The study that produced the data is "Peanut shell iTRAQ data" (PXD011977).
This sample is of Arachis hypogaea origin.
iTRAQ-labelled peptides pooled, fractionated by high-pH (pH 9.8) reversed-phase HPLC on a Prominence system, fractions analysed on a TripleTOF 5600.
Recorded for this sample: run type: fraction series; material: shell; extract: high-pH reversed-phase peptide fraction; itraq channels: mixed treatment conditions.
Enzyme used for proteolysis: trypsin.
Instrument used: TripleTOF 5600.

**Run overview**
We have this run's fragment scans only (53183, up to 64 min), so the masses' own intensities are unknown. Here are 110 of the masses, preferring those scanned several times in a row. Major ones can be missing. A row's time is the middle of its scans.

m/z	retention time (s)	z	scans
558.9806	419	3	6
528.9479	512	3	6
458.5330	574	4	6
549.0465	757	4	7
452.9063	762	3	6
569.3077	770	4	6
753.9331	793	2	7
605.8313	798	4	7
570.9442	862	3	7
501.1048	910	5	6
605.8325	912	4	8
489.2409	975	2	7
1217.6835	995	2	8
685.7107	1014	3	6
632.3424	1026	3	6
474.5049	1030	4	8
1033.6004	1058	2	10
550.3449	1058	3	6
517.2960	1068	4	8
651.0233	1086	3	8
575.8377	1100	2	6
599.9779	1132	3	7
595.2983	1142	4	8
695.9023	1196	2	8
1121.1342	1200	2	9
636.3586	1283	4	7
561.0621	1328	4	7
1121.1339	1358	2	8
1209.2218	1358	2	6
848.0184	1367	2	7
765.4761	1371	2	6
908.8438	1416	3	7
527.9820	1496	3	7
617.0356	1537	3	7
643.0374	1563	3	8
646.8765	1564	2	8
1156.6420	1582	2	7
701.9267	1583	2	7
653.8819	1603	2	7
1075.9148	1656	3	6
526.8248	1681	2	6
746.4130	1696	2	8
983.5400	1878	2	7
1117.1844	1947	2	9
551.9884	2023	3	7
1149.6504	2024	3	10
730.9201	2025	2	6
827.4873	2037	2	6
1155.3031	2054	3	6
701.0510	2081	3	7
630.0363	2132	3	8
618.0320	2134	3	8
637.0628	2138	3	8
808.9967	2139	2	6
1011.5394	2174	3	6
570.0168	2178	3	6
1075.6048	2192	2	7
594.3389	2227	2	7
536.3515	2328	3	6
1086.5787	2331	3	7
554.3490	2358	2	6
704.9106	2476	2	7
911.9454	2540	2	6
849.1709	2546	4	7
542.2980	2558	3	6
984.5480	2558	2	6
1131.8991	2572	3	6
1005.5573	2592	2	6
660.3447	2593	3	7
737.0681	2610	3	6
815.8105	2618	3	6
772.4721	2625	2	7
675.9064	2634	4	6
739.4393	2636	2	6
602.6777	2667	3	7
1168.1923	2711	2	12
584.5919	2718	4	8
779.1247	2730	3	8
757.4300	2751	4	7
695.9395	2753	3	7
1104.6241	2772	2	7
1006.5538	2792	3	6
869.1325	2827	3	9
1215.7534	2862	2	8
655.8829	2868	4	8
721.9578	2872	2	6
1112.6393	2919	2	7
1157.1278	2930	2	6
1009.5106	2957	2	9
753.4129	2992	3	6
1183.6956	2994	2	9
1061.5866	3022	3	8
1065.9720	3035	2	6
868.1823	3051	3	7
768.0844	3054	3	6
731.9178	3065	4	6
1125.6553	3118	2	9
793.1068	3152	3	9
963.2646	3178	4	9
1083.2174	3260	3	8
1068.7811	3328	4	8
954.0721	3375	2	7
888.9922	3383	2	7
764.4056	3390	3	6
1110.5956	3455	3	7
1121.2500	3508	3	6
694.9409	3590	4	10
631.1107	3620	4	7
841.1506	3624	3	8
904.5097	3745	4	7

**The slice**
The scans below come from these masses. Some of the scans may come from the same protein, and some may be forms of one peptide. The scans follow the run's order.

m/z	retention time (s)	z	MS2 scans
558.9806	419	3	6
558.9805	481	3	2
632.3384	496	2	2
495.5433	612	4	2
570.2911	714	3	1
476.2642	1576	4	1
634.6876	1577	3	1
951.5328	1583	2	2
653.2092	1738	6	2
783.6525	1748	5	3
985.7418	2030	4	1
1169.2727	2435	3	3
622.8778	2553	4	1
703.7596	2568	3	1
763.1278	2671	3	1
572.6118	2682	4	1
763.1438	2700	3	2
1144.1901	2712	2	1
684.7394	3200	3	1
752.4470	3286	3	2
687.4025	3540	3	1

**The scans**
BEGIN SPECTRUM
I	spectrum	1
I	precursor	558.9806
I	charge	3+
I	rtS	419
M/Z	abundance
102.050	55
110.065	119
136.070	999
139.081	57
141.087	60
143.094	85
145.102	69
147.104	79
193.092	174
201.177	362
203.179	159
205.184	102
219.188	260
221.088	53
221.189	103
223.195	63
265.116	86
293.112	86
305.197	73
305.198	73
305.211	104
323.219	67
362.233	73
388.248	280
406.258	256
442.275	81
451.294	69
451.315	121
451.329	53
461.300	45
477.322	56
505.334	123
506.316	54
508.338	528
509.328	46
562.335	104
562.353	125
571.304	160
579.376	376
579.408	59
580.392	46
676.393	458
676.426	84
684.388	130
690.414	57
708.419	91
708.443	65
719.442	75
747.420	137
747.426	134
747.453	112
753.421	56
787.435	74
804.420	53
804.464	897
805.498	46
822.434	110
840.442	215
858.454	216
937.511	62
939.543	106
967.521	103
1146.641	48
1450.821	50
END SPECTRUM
Sequences that fit: {"(+304.21)-TVGNAGYEAGK(+304.21)": "99%"}
Protein: Uncharacterized protein (DS421_19g665770, A0A6B9VBK0)
Matched peaks: [(305.21, "cleaved tag"), (406.26, "b1"), (451.32, "y1"), (505.33, "b2"), (508.34, "y2"), (562.35, "b3"), (579.38, "y3"), (676.39, "b4"), (690.41, "y4-H2O"), (708.42, "y4"), (747.43, "b5"), (787.44, "b6-NH3"), (804.46, "b6"), (967.52, "b7")]

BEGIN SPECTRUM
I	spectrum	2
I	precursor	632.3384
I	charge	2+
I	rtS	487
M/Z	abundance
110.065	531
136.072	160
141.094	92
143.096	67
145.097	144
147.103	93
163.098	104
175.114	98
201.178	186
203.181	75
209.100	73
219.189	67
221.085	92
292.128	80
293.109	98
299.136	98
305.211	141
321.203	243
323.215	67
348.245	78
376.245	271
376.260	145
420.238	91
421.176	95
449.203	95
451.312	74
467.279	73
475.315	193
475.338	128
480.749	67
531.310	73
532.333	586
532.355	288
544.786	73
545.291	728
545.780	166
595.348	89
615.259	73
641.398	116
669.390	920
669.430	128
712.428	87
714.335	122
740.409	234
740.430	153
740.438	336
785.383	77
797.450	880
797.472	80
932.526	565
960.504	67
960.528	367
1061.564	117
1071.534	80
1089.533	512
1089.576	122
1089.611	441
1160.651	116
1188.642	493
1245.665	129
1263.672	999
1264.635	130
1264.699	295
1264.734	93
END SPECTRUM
Sequences that fit: {"(+304.21)-AVGHAGYEVG": "99%"}
Protein: Uncharacterized protein (DS421_19g665770, A0A6B9VBK0)
Matched peaks: [(292.13, "internal-AGY"), (305.21, "cleaved tag"), (376.25, "b1"), (449.20, "y4-H2O"), (475.32, "b2"), (532.33, "b3"), (545.29, "b8++"), (641.40, "a4"), (669.39, "b4"), (714.34, "y7-H2O"), (740.44, "b5"), (797.45, "b6"), (932.53, "a7"), (960.53, "b7"), (1061.56, "a8"), (1071.53, "b8-H2O"), (1089.58, "b8"), (1188.64, "b9")]

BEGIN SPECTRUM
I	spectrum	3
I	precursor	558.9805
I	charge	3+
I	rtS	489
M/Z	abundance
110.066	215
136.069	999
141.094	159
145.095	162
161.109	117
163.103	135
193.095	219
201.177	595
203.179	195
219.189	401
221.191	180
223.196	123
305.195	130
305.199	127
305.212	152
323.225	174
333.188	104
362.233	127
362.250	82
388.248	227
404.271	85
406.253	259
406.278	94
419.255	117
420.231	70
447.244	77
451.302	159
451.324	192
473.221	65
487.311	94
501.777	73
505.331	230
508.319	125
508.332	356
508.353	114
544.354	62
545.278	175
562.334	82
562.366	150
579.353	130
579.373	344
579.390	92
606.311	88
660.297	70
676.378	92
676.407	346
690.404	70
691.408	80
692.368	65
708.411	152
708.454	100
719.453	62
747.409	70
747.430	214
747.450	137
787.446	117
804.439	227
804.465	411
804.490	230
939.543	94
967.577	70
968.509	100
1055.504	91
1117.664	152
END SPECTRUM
Same precursor as scan 1. Recurring here: that scan's b1, b2, b4, b5, y1, y2, y3 and y4.
Sequences that fit: {"(+304.21)-TVGNAGYEAGK(+304.21)": "99%"}
Protein: Uncharacterized protein (DS421_19g665770, A0A6B9VBK0)
Matched peaks: [(305.21, "cleaved tag"), (406.25, "b1"), (451.32, "y1"), (487.31, "b2-H2O"), (505.33, "b2"), (508.33, "y2"), (562.33, "b3"), (579.37, "y3"), (676.38, "b4"), (690.40, "y4-H2O"), (708.41, "y4"), (747.43, "b5"), (804.44, "b6")]

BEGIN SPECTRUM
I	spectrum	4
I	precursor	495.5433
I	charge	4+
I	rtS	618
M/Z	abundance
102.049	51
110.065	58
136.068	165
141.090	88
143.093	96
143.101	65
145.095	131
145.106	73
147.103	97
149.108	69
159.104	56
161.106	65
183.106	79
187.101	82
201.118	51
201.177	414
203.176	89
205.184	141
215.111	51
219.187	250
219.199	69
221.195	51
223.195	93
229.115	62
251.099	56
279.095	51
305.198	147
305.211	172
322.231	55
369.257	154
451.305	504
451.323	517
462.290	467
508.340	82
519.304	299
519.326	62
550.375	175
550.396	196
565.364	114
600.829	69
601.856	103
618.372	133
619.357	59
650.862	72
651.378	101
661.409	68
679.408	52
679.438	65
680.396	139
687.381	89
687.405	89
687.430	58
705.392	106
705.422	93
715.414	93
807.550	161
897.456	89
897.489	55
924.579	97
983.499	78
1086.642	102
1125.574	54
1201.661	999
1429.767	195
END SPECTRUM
Sequences that fit: {"(+304.21)-K(+304.21)ADYDVEVK(+304.21)": "99%"}
Protein: MD-2-related lipid-recognition domain-containing protein (Ahy_A02g005736, A0A445E7M7)
Matched peaks: [(305.21, "cleaved tag"), (369.26, "b1++"), (451.32, "y1"), (462.29, "b3++"), (550.40, "y2"), (650.86, "b6++"), (661.41, "y3-H2O"), (679.44, "y3"), (1086.64, "b4"), (1201.66, "b5"), (1429.77, "b7")]

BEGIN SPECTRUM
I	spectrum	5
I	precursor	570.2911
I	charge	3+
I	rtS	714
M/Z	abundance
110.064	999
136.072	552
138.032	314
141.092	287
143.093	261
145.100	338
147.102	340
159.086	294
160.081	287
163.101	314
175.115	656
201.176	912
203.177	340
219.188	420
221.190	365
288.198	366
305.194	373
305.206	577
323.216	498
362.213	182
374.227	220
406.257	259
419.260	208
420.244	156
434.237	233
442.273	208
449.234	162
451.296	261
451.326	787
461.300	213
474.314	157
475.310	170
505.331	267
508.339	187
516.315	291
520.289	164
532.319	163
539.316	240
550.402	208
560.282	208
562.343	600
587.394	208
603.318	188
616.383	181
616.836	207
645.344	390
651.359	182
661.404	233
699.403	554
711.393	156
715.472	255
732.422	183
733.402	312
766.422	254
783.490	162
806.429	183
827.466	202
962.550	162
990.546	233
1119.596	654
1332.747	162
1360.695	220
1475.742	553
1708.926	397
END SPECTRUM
Sequences that fit: {"(+304.21)-TVGHAGYELGADASG": "99%"}
Protein: Uncharacterized protein (DS421_19g665770, A0A6B9VBK0)
Matched peaks: [(406.26, "b1"), (505.33, "b2"), (560.28, "b8++"), (562.34, "b3"), (616.84, "b9++"), (645.34, "b10++"), (699.40, "b4"), (827.47, "b6"), (990.55, "b7"), (1360.70, "b11"), (1475.74, "b12")]

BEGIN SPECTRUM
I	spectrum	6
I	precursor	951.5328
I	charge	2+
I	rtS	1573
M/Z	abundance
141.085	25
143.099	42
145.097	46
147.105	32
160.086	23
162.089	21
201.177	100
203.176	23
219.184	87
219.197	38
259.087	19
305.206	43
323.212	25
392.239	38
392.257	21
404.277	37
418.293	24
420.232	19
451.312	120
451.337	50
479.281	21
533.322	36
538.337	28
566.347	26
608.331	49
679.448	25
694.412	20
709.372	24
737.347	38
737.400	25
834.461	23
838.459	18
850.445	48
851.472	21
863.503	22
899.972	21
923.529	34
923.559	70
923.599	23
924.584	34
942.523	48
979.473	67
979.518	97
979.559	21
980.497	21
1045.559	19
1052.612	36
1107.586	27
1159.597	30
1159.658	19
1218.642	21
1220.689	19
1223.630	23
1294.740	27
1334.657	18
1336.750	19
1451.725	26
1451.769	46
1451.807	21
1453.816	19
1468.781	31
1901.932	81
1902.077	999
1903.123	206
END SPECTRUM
Sequences that fit: {"(+304.21)-SSEELEPFLDK(+304.21)": "99%"}
Protein: RNA helicase (Ahy_A02g004964, A0A445E5A4)
Matched peaks: [(392.24, "b1"), (451.31, "y1"), (479.28, "b2"), (566.35, "y2"), (608.33, "b3"), (850.45, "b5"), (923.56, "y5"), (942.52, "prec-H2O++"), (979.47, "b6"), (1052.61, "y6"), (1223.63, "b8"), (1294.74, "y8"), (1451.73, "b10")]

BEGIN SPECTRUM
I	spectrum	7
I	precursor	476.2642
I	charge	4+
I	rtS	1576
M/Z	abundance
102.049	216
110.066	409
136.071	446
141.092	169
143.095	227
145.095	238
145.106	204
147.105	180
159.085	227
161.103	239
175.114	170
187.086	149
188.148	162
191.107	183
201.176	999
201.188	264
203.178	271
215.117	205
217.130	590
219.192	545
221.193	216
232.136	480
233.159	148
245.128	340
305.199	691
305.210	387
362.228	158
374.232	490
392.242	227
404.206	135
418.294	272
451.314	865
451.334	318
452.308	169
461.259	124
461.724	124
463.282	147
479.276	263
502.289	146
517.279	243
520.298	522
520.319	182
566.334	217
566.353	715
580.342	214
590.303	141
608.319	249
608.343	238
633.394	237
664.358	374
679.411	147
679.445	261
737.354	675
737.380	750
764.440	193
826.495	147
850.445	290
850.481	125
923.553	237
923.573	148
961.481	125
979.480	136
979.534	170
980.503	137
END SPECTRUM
The same neutral mass as scan 6, in a different charge state and at about the same time. Recurring here: that scan's b1, b2, b3, b5, b6, y1, y2 and y5.
Sequences that fit: {"(+304.21)-SSEELEPFLDK(+304.21)": "99%"}
Protein: RNA helicase (Ahy_A02g004964, A0A445E5A4)
Matched peaks: [(305.21, "cleaved tag"), (392.24, "b1"), (451.31, "y1"), (461.26, "b2-H2O"), (479.28, "b2"), (566.35, "y2"), (590.30, "b3-H2O"), (608.32, "b3"), (737.35, "b4"), (826.50, "y4"), (850.45, "b5"), (923.55, "y5"), (961.48, "b6-H2O"), (979.48, "b6")]

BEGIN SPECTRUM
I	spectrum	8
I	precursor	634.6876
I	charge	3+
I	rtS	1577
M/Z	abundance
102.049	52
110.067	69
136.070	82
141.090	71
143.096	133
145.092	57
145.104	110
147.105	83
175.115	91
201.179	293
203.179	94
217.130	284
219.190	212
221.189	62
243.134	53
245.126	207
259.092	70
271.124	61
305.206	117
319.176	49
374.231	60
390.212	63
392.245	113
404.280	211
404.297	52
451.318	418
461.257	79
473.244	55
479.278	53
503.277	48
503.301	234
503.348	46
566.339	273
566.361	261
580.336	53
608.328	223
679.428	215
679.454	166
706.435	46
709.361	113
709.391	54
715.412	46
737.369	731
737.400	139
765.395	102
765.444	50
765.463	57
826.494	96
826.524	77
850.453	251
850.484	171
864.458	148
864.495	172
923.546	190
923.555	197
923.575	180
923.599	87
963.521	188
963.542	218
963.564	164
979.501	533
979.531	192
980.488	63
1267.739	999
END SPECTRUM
The same neutral mass as scan 6, in a different charge state and at about the same time. The peaks in common include that scan's b1, b2, b3, b5, y1, y2 and y5.
Sequences that fit: {"(+304.21)-SSEELEPFLDK(+304.21)": "99%"}
Protein: RNA helicase (Ahy_A02g004964, A0A445E5A4)
Matched peaks: [(392.25, "b1"), (451.32, "y1"), (461.26, "b2-H2O"), (479.28, "b2"), (566.34, "y2"), (580.34, "a3"), (608.33, "b3"), (679.43, "y3"), (737.37, "b4"), (826.49, "y4"), (850.45, "b5"), (923.55, "y5"), (979.50, "b6")]

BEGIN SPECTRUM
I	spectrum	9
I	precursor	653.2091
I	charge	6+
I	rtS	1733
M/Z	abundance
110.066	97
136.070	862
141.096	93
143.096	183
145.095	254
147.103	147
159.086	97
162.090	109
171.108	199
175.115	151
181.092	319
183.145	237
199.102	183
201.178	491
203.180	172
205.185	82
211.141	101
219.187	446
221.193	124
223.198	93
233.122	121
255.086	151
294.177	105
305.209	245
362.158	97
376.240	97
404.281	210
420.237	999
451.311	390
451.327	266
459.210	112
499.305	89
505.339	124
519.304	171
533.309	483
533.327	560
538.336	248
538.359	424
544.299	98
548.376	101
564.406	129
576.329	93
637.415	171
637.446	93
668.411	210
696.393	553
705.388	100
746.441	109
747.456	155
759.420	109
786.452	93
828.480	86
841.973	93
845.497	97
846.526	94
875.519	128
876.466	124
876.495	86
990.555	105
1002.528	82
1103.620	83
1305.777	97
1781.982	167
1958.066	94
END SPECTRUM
Sequences that fit: {"(+304.21)-DLYPTLPLPQRPADDK(+304.21)PYVPTYQVSK(+304.21)": "60%", "something unlisted": "40%"}
Protein: NAD-dependent epimerase/dehydratase domain-containing protein (Ahy_B03g065406, A0A445A1J4), if the peptide is right
Matched peaks: [(420.24, "b1"), (451.31, "y1"), (505.34, "a2"), (533.33, "b2"), (538.36, "y2"), (637.42, "y3"), (696.39, "b3"), (747.46, "y4-H2O"), (876.47, "b5-H2O")]

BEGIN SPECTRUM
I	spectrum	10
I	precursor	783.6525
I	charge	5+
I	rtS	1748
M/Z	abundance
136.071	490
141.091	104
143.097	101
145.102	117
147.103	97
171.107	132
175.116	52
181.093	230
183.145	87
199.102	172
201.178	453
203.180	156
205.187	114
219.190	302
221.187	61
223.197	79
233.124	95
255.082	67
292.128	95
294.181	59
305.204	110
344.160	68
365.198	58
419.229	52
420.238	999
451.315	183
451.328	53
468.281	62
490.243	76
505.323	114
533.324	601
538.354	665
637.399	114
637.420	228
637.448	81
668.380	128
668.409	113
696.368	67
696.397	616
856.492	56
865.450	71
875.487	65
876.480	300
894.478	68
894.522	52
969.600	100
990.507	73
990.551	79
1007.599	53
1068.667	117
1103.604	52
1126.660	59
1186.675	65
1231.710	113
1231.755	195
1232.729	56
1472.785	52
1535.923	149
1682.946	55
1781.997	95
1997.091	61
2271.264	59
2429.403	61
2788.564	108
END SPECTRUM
Sequences that fit: {"(+304.21)-DLYPTLPLPQRPADDK(+304.21)PYVPTYQVSK(+304.21)": "90%"}
Protein: NAD-dependent epimerase/dehydratase domain-containing protein (Ahy_B03g065406, A0A445A1J4)
Matched peaks: [(292.13, "internal-YQ"), (420.24, "b1"), (451.32, "y1"), (505.32, "a2"), (533.32, "b2"), (538.35, "y2"), (637.42, "y3"), (668.38, "a3"), (696.40, "b3"), (875.49, "b13-NH3++"), (876.48, "b5-H2O"), (894.48, "b5"), (990.51, "b15-NH3++"), (1126.66, "y7"), (1682.95, "y24-NH3++"), (1997.09, "b15"), (2429.40, "b16"), (2788.56, "b19")]

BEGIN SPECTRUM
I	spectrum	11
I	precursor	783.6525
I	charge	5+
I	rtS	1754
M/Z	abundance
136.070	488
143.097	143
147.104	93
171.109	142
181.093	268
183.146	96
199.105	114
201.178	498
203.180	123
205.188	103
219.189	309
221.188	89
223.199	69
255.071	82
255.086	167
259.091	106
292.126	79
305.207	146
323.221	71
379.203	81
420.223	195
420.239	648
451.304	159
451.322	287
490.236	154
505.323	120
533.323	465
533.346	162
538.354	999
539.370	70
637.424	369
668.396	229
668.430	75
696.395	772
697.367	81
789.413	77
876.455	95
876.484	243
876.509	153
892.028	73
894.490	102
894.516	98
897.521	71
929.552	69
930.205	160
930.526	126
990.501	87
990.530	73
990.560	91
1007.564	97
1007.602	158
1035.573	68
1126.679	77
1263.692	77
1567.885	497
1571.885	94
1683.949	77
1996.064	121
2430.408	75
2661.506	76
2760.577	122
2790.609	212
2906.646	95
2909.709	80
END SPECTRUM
Same precursor as scan 10 and at about the same time. Shared peaks include that scan's b1, b2, b3, b5, y1, y2 and y3.
Sequences that fit: {"(+304.21)-DLYPTLPLPQRPADDK(+304.21)PYVPTYQVSK(+304.21)": "90%"}
Protein: NAD-dependent epimerase/dehydratase domain-containing protein (Ahy_B03g065406, A0A445A1J4)
Matched peaks: [(420.24, "b1"), (451.32, "y1"), (490.24, "internal-PTYQ"), (505.32, "a2"), (533.32, "b2"), (538.35, "y2"), (637.42, "y3"), (668.40, "a3"), (696.40, "b3"), (876.48, "b5-H2O"), (894.49, "b5"), (930.21, "b19+++"), (990.53, "b15-NH3++"), (1007.56, "b6"), (1263.69, "b17++")]

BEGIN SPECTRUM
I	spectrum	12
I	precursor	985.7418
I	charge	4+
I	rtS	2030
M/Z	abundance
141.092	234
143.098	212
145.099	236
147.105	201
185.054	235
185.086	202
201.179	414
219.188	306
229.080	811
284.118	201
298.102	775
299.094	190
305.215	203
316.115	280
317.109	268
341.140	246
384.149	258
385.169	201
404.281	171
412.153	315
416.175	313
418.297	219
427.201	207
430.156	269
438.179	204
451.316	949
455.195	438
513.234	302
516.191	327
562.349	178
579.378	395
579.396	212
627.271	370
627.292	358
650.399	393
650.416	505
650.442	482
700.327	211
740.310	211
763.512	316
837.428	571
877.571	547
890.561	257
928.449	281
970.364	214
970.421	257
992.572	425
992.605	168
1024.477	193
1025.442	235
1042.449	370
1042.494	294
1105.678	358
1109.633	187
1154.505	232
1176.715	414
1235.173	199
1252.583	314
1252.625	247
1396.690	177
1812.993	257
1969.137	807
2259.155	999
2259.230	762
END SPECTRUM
Sequences that fit: {"(+42.01)-ADSNPSSGSPGETQNPIPDGNAPSESDLALDNLAQK(+304.21)": "90%"}
Protein: Glycylpeptide N-tetradecanoyltransferase (Ahy_A09g046049, A0A445BNR8)
Matched peaks: [(229.08, "b2"), (298.10, "b3-H2O"), (305.22, "cleaved tag"), (316.12, "b3"), (317.11, "internal-DSN"), (412.15, "b4-H2O"), (430.16, "b4"), (451.32, "y1"), (513.23, "internal-PGETQ"), (516.19, "internal-PSESD"), (562.35, "y2-NH3"), (579.38, "y2"), (627.27, "internal-PGETQN"), (650.42, "y3"), (763.51, "y4"), (992.57, "y6"), (2259.16, "y19")]

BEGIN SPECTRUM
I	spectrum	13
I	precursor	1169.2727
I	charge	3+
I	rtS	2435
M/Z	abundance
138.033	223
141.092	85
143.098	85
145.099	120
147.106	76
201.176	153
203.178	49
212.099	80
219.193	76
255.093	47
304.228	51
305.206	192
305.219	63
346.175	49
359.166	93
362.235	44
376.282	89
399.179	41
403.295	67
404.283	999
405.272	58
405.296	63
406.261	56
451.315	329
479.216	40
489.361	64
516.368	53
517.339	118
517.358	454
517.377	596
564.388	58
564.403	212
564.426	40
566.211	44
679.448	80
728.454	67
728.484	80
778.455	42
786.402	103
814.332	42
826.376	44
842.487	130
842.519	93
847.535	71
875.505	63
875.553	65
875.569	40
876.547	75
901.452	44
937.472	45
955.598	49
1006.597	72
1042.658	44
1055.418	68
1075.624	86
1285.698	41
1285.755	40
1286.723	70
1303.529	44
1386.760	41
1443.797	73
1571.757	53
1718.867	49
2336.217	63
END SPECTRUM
Sequences that fit: not identified

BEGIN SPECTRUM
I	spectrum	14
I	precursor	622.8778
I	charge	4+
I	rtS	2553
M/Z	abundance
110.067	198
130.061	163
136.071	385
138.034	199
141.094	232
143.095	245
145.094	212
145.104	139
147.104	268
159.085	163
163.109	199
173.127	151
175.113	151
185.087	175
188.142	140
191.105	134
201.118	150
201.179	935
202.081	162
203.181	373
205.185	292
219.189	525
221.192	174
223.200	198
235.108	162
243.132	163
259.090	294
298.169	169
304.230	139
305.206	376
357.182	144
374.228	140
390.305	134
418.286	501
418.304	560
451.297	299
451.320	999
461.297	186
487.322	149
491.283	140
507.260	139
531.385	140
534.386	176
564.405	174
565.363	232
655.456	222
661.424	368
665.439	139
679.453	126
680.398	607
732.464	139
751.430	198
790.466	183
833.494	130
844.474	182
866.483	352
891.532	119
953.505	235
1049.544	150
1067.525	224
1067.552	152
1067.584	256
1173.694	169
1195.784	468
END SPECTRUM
Sequences that fit: unassigned

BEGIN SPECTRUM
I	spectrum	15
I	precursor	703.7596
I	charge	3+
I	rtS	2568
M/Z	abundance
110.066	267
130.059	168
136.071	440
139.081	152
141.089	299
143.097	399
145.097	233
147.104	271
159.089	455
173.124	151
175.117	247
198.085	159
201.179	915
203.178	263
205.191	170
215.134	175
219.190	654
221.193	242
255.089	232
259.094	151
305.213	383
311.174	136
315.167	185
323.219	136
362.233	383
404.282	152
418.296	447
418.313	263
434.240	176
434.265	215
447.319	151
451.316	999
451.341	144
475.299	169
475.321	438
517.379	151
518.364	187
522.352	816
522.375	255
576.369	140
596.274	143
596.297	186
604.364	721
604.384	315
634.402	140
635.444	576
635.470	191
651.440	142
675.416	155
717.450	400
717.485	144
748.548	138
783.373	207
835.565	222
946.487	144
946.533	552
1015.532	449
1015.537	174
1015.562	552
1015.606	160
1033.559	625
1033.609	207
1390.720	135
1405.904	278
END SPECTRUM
Sequences that fit: {"(+304.21)-GLELNDSIQSLLAK(+304.21)": "99%"}
Protein: VHS domain-containing protein (Ahy_B04g071339, A0A444ZKI5)
Matched peaks: [(305.21, "cleaved tag"), (362.23, "b1"), (447.32, "a2"), (451.32, "y1"), (475.32, "b2"), (522.35, "y2"), (576.37, "a3"), (604.36, "b3"), (635.44, "y3"), (717.45, "b4"), (835.57, "y5"), (946.53, "b6"), (1015.54, "b7-H2O"), (1033.56, "b7")]

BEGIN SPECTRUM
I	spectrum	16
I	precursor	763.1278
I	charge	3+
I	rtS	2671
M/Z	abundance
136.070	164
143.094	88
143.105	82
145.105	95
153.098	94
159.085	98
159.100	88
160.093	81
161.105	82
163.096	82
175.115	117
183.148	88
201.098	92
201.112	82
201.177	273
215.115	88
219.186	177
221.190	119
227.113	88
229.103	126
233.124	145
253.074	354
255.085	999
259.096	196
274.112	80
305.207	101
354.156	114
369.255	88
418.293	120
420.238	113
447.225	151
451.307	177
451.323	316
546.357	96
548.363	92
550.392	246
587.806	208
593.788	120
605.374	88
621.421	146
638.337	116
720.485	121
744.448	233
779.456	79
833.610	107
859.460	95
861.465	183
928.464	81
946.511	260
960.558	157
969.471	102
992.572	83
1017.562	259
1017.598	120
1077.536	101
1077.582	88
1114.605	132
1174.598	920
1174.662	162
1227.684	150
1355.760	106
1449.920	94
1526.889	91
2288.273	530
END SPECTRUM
Sequences that fit: {"(+304.21)-IAAGEDVGPLAGVLVAVK(+304.21)": "98%"}
Protein: Glutamyl-tRNA(Gln) amidotransferase subunit A, chloroplastic/mitochondrial (GATA, A0A445EUX0)
Matched peaks: [(418.29, "b1"), (451.32, "y1"), (550.39, "y2"), (621.42, "y3"), (720.49, "y4"), (861.47, "b6"), (1017.56, "b8"), (1114.61, "b9"), (1227.68, "b10"), (1355.76, "b12")]

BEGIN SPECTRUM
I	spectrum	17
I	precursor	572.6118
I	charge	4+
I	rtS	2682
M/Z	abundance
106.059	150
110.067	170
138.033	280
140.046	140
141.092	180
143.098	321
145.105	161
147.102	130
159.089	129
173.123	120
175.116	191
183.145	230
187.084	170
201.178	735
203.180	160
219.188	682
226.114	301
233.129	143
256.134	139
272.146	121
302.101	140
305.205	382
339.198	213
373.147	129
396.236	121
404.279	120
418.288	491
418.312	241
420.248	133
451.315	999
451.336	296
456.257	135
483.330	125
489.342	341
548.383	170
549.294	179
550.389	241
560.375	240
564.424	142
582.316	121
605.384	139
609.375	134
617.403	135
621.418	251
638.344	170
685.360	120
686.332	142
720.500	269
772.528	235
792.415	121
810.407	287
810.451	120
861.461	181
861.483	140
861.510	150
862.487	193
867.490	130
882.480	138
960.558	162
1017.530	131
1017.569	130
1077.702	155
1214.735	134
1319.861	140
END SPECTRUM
Same neutral mass as scan 16, in a different charge state and at about the same time. Shared peaks include that scan's b1, b6, b8, y1, y2, y3 and y4.
Sequences that fit: {"(+304.21)-IAAGEDVGPLAGVLVAVK(+304.21)": "99%"}
Protein: Glutamyl-tRNA(Gln) amidotransferase subunit A, chloroplastic/mitochondrial (GATA, A0A445EUX0)
Matched peaks: [(302.10, "internal-GED"), (418.29, "b1"), (451.32, "y1"), (489.34, "b2"), (550.39, "y2"), (560.38, "b3"), (617.40, "b4"), (621.42, "y3"), (720.50, "y4"), (861.46, "b6"), (1017.57, "b8")]

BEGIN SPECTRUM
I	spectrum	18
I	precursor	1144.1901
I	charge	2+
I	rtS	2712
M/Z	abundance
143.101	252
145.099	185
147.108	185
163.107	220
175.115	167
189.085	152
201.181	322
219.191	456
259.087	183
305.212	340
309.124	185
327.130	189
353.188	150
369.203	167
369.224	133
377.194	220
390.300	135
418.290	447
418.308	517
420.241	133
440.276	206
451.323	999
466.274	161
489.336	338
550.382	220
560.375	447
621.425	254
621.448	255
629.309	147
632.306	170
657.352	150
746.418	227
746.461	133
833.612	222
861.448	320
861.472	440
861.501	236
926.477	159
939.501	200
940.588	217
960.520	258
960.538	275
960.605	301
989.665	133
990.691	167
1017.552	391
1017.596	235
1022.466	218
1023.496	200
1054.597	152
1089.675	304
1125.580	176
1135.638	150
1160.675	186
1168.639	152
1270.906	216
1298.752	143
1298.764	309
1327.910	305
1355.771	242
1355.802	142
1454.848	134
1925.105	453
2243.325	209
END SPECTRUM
Same neutral mass as scan 16, at another charge. The peaks in common include that scan's b1, b6, b8, b12, y1, y2 and y3.
Sequences that fit: {"(+304.21)-IAAGEDVGPLAGVLVAVK(+304.21)": "99%"}
Protein: Glutamyl-tRNA(Gln) amidotransferase subunit A, chloroplastic/mitochondrial (GATA, A0A445EUX0)
Matched peaks: [(305.21, "cleaved tag"), (390.30, "a1"), (418.29, "b1"), (451.32, "y1"), (489.34, "b2"), (550.38, "y2"), (560.38, "b3"), (621.43, "y3"), (861.47, "b6"), (960.54, "b7"), (989.67, "y7"), (1017.55, "b8"), (1355.77, "b12")]

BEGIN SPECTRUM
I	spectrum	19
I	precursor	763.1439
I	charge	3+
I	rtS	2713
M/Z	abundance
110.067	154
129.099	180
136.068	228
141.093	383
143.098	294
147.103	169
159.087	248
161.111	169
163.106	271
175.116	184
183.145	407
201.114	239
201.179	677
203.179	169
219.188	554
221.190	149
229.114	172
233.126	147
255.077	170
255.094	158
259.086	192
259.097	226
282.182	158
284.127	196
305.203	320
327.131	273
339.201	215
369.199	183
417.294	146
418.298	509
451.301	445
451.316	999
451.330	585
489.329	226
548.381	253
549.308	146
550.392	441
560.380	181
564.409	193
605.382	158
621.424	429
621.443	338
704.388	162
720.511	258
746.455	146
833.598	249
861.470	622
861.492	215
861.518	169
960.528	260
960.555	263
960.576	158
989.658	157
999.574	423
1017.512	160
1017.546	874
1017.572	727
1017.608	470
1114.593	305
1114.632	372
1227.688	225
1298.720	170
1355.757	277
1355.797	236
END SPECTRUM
Same neutral mass as scan 17, in a different charge state. The peaks in common include that scan's b1, b3, b6, b8, y1, y2 and y3.
Sequences that fit: {"(+304.21)-IAAGEDVGPLAGVLVAVK(+304.21)": "99%"}
Protein: Glutamyl-tRNA(Gln) amidotransferase subunit A, chloroplastic/mitochondrial (GATA, A0A445EUX0)
Matched peaks: [(282.18, "internal-PLA"), (339.20, "internal-GPLA"), (417.29, "y5++"), (418.30, "b1"), (451.32, "y1"), (489.33, "b2"), (550.39, "y2"), (560.38, "b3"), (621.42, "y3"), (861.47, "b6"), (960.53, "b7"), (989.66, "y7"), (1017.55, "b8"), (1114.59, "b9"), (1227.69, "b10"), (1298.72, "b11"), (1355.76, "b12")]

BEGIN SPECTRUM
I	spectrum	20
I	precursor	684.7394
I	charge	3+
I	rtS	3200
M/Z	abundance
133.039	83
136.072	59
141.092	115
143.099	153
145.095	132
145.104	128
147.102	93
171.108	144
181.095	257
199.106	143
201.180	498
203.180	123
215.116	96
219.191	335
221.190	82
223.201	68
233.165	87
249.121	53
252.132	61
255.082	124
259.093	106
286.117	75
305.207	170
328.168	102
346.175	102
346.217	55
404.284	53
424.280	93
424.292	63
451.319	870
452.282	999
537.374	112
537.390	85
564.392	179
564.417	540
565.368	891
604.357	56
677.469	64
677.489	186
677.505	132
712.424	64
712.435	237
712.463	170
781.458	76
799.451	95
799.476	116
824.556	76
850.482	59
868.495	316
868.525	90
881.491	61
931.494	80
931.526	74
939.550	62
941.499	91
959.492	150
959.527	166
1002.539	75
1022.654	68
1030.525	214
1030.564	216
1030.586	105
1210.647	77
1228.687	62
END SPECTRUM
Sequences that fit: {"(+304.21)-FLFSC(+57.02)APTFLLK(+304.21)": "99%"}
Protein: Peptidase A1 domain-containing protein (Ahy_A06g026521, A0A445CKP1)
Matched peaks: [(199.11, "internal-PT"), (328.17, "internal-PTF-H2O"), (346.18, "internal-PTF"), (424.29, "a1"), (451.32, "y1"), (452.28, "b1"), (537.37, "a2"), (565.37, "b2"), (677.49, "y3"), (712.44, "b3"), (781.46, "b4-H2O"), (799.48, "b4"), (824.56, "y4"), (941.50, "b5-H2O"), (959.49, "b5"), (1002.54, "a6"), (1022.65, "y6"), (1030.53, "b6")]

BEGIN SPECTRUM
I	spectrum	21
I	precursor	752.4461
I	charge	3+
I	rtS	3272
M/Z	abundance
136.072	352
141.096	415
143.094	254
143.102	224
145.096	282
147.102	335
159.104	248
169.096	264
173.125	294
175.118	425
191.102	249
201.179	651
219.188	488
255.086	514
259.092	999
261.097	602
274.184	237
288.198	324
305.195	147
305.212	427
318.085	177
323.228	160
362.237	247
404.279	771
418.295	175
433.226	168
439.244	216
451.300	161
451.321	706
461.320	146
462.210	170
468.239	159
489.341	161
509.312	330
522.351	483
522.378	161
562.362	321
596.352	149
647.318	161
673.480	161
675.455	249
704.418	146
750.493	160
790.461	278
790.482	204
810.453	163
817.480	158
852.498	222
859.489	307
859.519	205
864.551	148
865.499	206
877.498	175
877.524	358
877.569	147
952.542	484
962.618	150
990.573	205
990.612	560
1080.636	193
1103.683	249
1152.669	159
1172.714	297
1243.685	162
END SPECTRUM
Sequences that fit: {"(+304.21)-VGTLDSLLSLSDDLAK(+304.21)": "99%"}
Protein: V-type proton ATPase subunit C (Ahy_B06g084560, A0A444YS81)
Matched peaks: [(305.21, "cleaved tag"), (404.28, "b1"), (451.32, "y1"), (522.35, "y2"), (562.36, "b3"), (790.46, "b5"), (859.49, "b6-H2O"), (865.50, "y5"), (877.50, "b6"), (952.54, "y6"), (990.57, "b7"), (1103.68, "b8"), (1152.67, "y8")]

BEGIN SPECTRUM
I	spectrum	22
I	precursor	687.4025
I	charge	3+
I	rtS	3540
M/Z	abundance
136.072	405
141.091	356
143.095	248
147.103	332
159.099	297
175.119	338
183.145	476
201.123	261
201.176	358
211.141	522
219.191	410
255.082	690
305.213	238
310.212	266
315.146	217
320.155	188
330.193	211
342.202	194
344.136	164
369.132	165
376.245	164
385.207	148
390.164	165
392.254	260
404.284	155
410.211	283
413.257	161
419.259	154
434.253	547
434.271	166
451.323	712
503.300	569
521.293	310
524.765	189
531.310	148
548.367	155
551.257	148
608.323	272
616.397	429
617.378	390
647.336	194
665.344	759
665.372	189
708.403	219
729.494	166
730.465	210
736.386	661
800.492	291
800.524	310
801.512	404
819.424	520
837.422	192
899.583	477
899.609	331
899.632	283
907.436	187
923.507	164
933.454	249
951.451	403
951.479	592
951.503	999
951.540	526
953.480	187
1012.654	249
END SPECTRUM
Sequences that fit: {"(+304.21)-ESSGATNPLVALLNTLR": "99%"}
Protein: Zinc metallopeptidase EGY3, chloroplastic (Ahy_B05g078536, A0A444Z7C3)
Matched peaks: [(175.12, "y1"), (305.21, "cleaved tag"), (310.21, "internal-PLV"), (434.25, "b1"), (503.30, "y4"), (521.29, "b2"), (608.32, "b3"), (647.34, "b4-H2O"), (665.34, "b4"), (736.39, "b5"), (800.49, "y7"), (819.42, "b6-H2O"), (837.42, "b6"), (899.58, "y8"), (933.45, "b7-H2O"), (951.48, "b7"), (1012.65, "y9")]

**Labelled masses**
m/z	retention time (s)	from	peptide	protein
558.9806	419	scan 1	(+304.21)-TVGNAGYEAGK(+304.21)	Uncharacterized protein (A0A6B9VBK0)
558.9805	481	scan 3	(+304.21)-TVGNAGYEAGK(+304.21)	Uncharacterized protein (A0A6B9VBK0)
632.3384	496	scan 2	(+304.21)-AVGHAGYEVG	Uncharacterized protein (A0A6B9VBK0)
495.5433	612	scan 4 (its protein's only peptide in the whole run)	(+304.21)-K(+304.21)ADYDVEVK(+304.21)	MD-2-related lipid-recognition domain-containing protein (A0A445E7M7) (rests on one peptide)
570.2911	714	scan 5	(+304.21)-TVGHAGYELGADASG	Uncharacterized protein (A0A6B9VBK0)
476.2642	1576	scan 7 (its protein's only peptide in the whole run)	(+304.21)-SSEELEPFLDK(+304.21)	RNA helicase (A0A445E5A4) (rests on one peptide)
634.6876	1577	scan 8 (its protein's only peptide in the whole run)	(+304.21)-SSEELEPFLDK(+304.21)	RNA helicase (A0A445E5A4) (rests on one peptide)
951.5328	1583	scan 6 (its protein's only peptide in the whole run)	(+304.21)-SSEELEPFLDK(+304.21)	RNA helicase (A0A445E5A4) (rests on one peptide)
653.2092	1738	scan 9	(+304.21)-DLYPTLPLPQRPADDK(+304.21)PYVPTYQVSK(+304.21) (uncertain)	NAD-dependent epimerase/dehydratase domain-containing protein (A0A445A1J4), if the peptide is right
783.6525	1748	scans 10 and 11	(+304.21)-DLYPTLPLPQRPADDK(+304.21)PYVPTYQVSK(+304.21)	NAD-dependent epimerase/dehydratase domain-containing protein (A0A445A1J4)
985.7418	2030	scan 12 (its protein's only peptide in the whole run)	(+42.01)-ADSNPSSGSPGETQNPIPDGNAPSESDLALDNLAQK(+304.21)	Glycylpeptide N-tetradecanoyltransferase (A0A445BNR8) (rests on one peptide)
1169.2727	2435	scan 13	unknown	-
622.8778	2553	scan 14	unknown	-
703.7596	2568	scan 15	(+304.21)-GLELNDSIQSLLAK(+304.21)	VHS domain-containing protein (A0A444ZKI5)
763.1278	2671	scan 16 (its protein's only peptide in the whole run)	(+304.21)-IAAGEDVGPLAGVLVAVK(+304.21)	GATA (rests on one peptide)
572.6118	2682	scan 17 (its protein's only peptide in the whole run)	(+304.21)-IAAGEDVGPLAGVLVAVK(+304.21)	GATA (rests on one peptide)
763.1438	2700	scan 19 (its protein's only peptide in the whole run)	(+304.21)-IAAGEDVGPLAGVLVAVK(+304.21)	GATA (rests on one peptide)
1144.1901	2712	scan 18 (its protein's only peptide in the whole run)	(+304.21)-IAAGEDVGPLAGVLVAVK(+304.21)	GATA (rests on one peptide)
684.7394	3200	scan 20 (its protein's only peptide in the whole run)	(+304.21)-FLFSC(+57.02)APTFLLK(+304.21)	Peptidase A1 domain-containing protein (A0A445CKP1) (rests on one peptide)
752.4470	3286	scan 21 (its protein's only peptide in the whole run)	(+304.21)-VGTLDSLLSLSDDLAK(+304.21)	V-type proton ATPase subunit C (A0A444YS81) (rests on one peptide)
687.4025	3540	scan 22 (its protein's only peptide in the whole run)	(+304.21)-ESSGATNPLVALLNTLR	Zinc metallopeptidase EGY3, chloroplastic (A0A444Z7C3) (rests on one peptide)

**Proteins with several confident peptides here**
- Scans 1, 2, 3 and 5: 3 peptides of Uncharacterized protein (DS421_19g665770, A0A6B9VBK0). These scans cover residues 22-31, 44-58 and 88-98 of its 155 residues.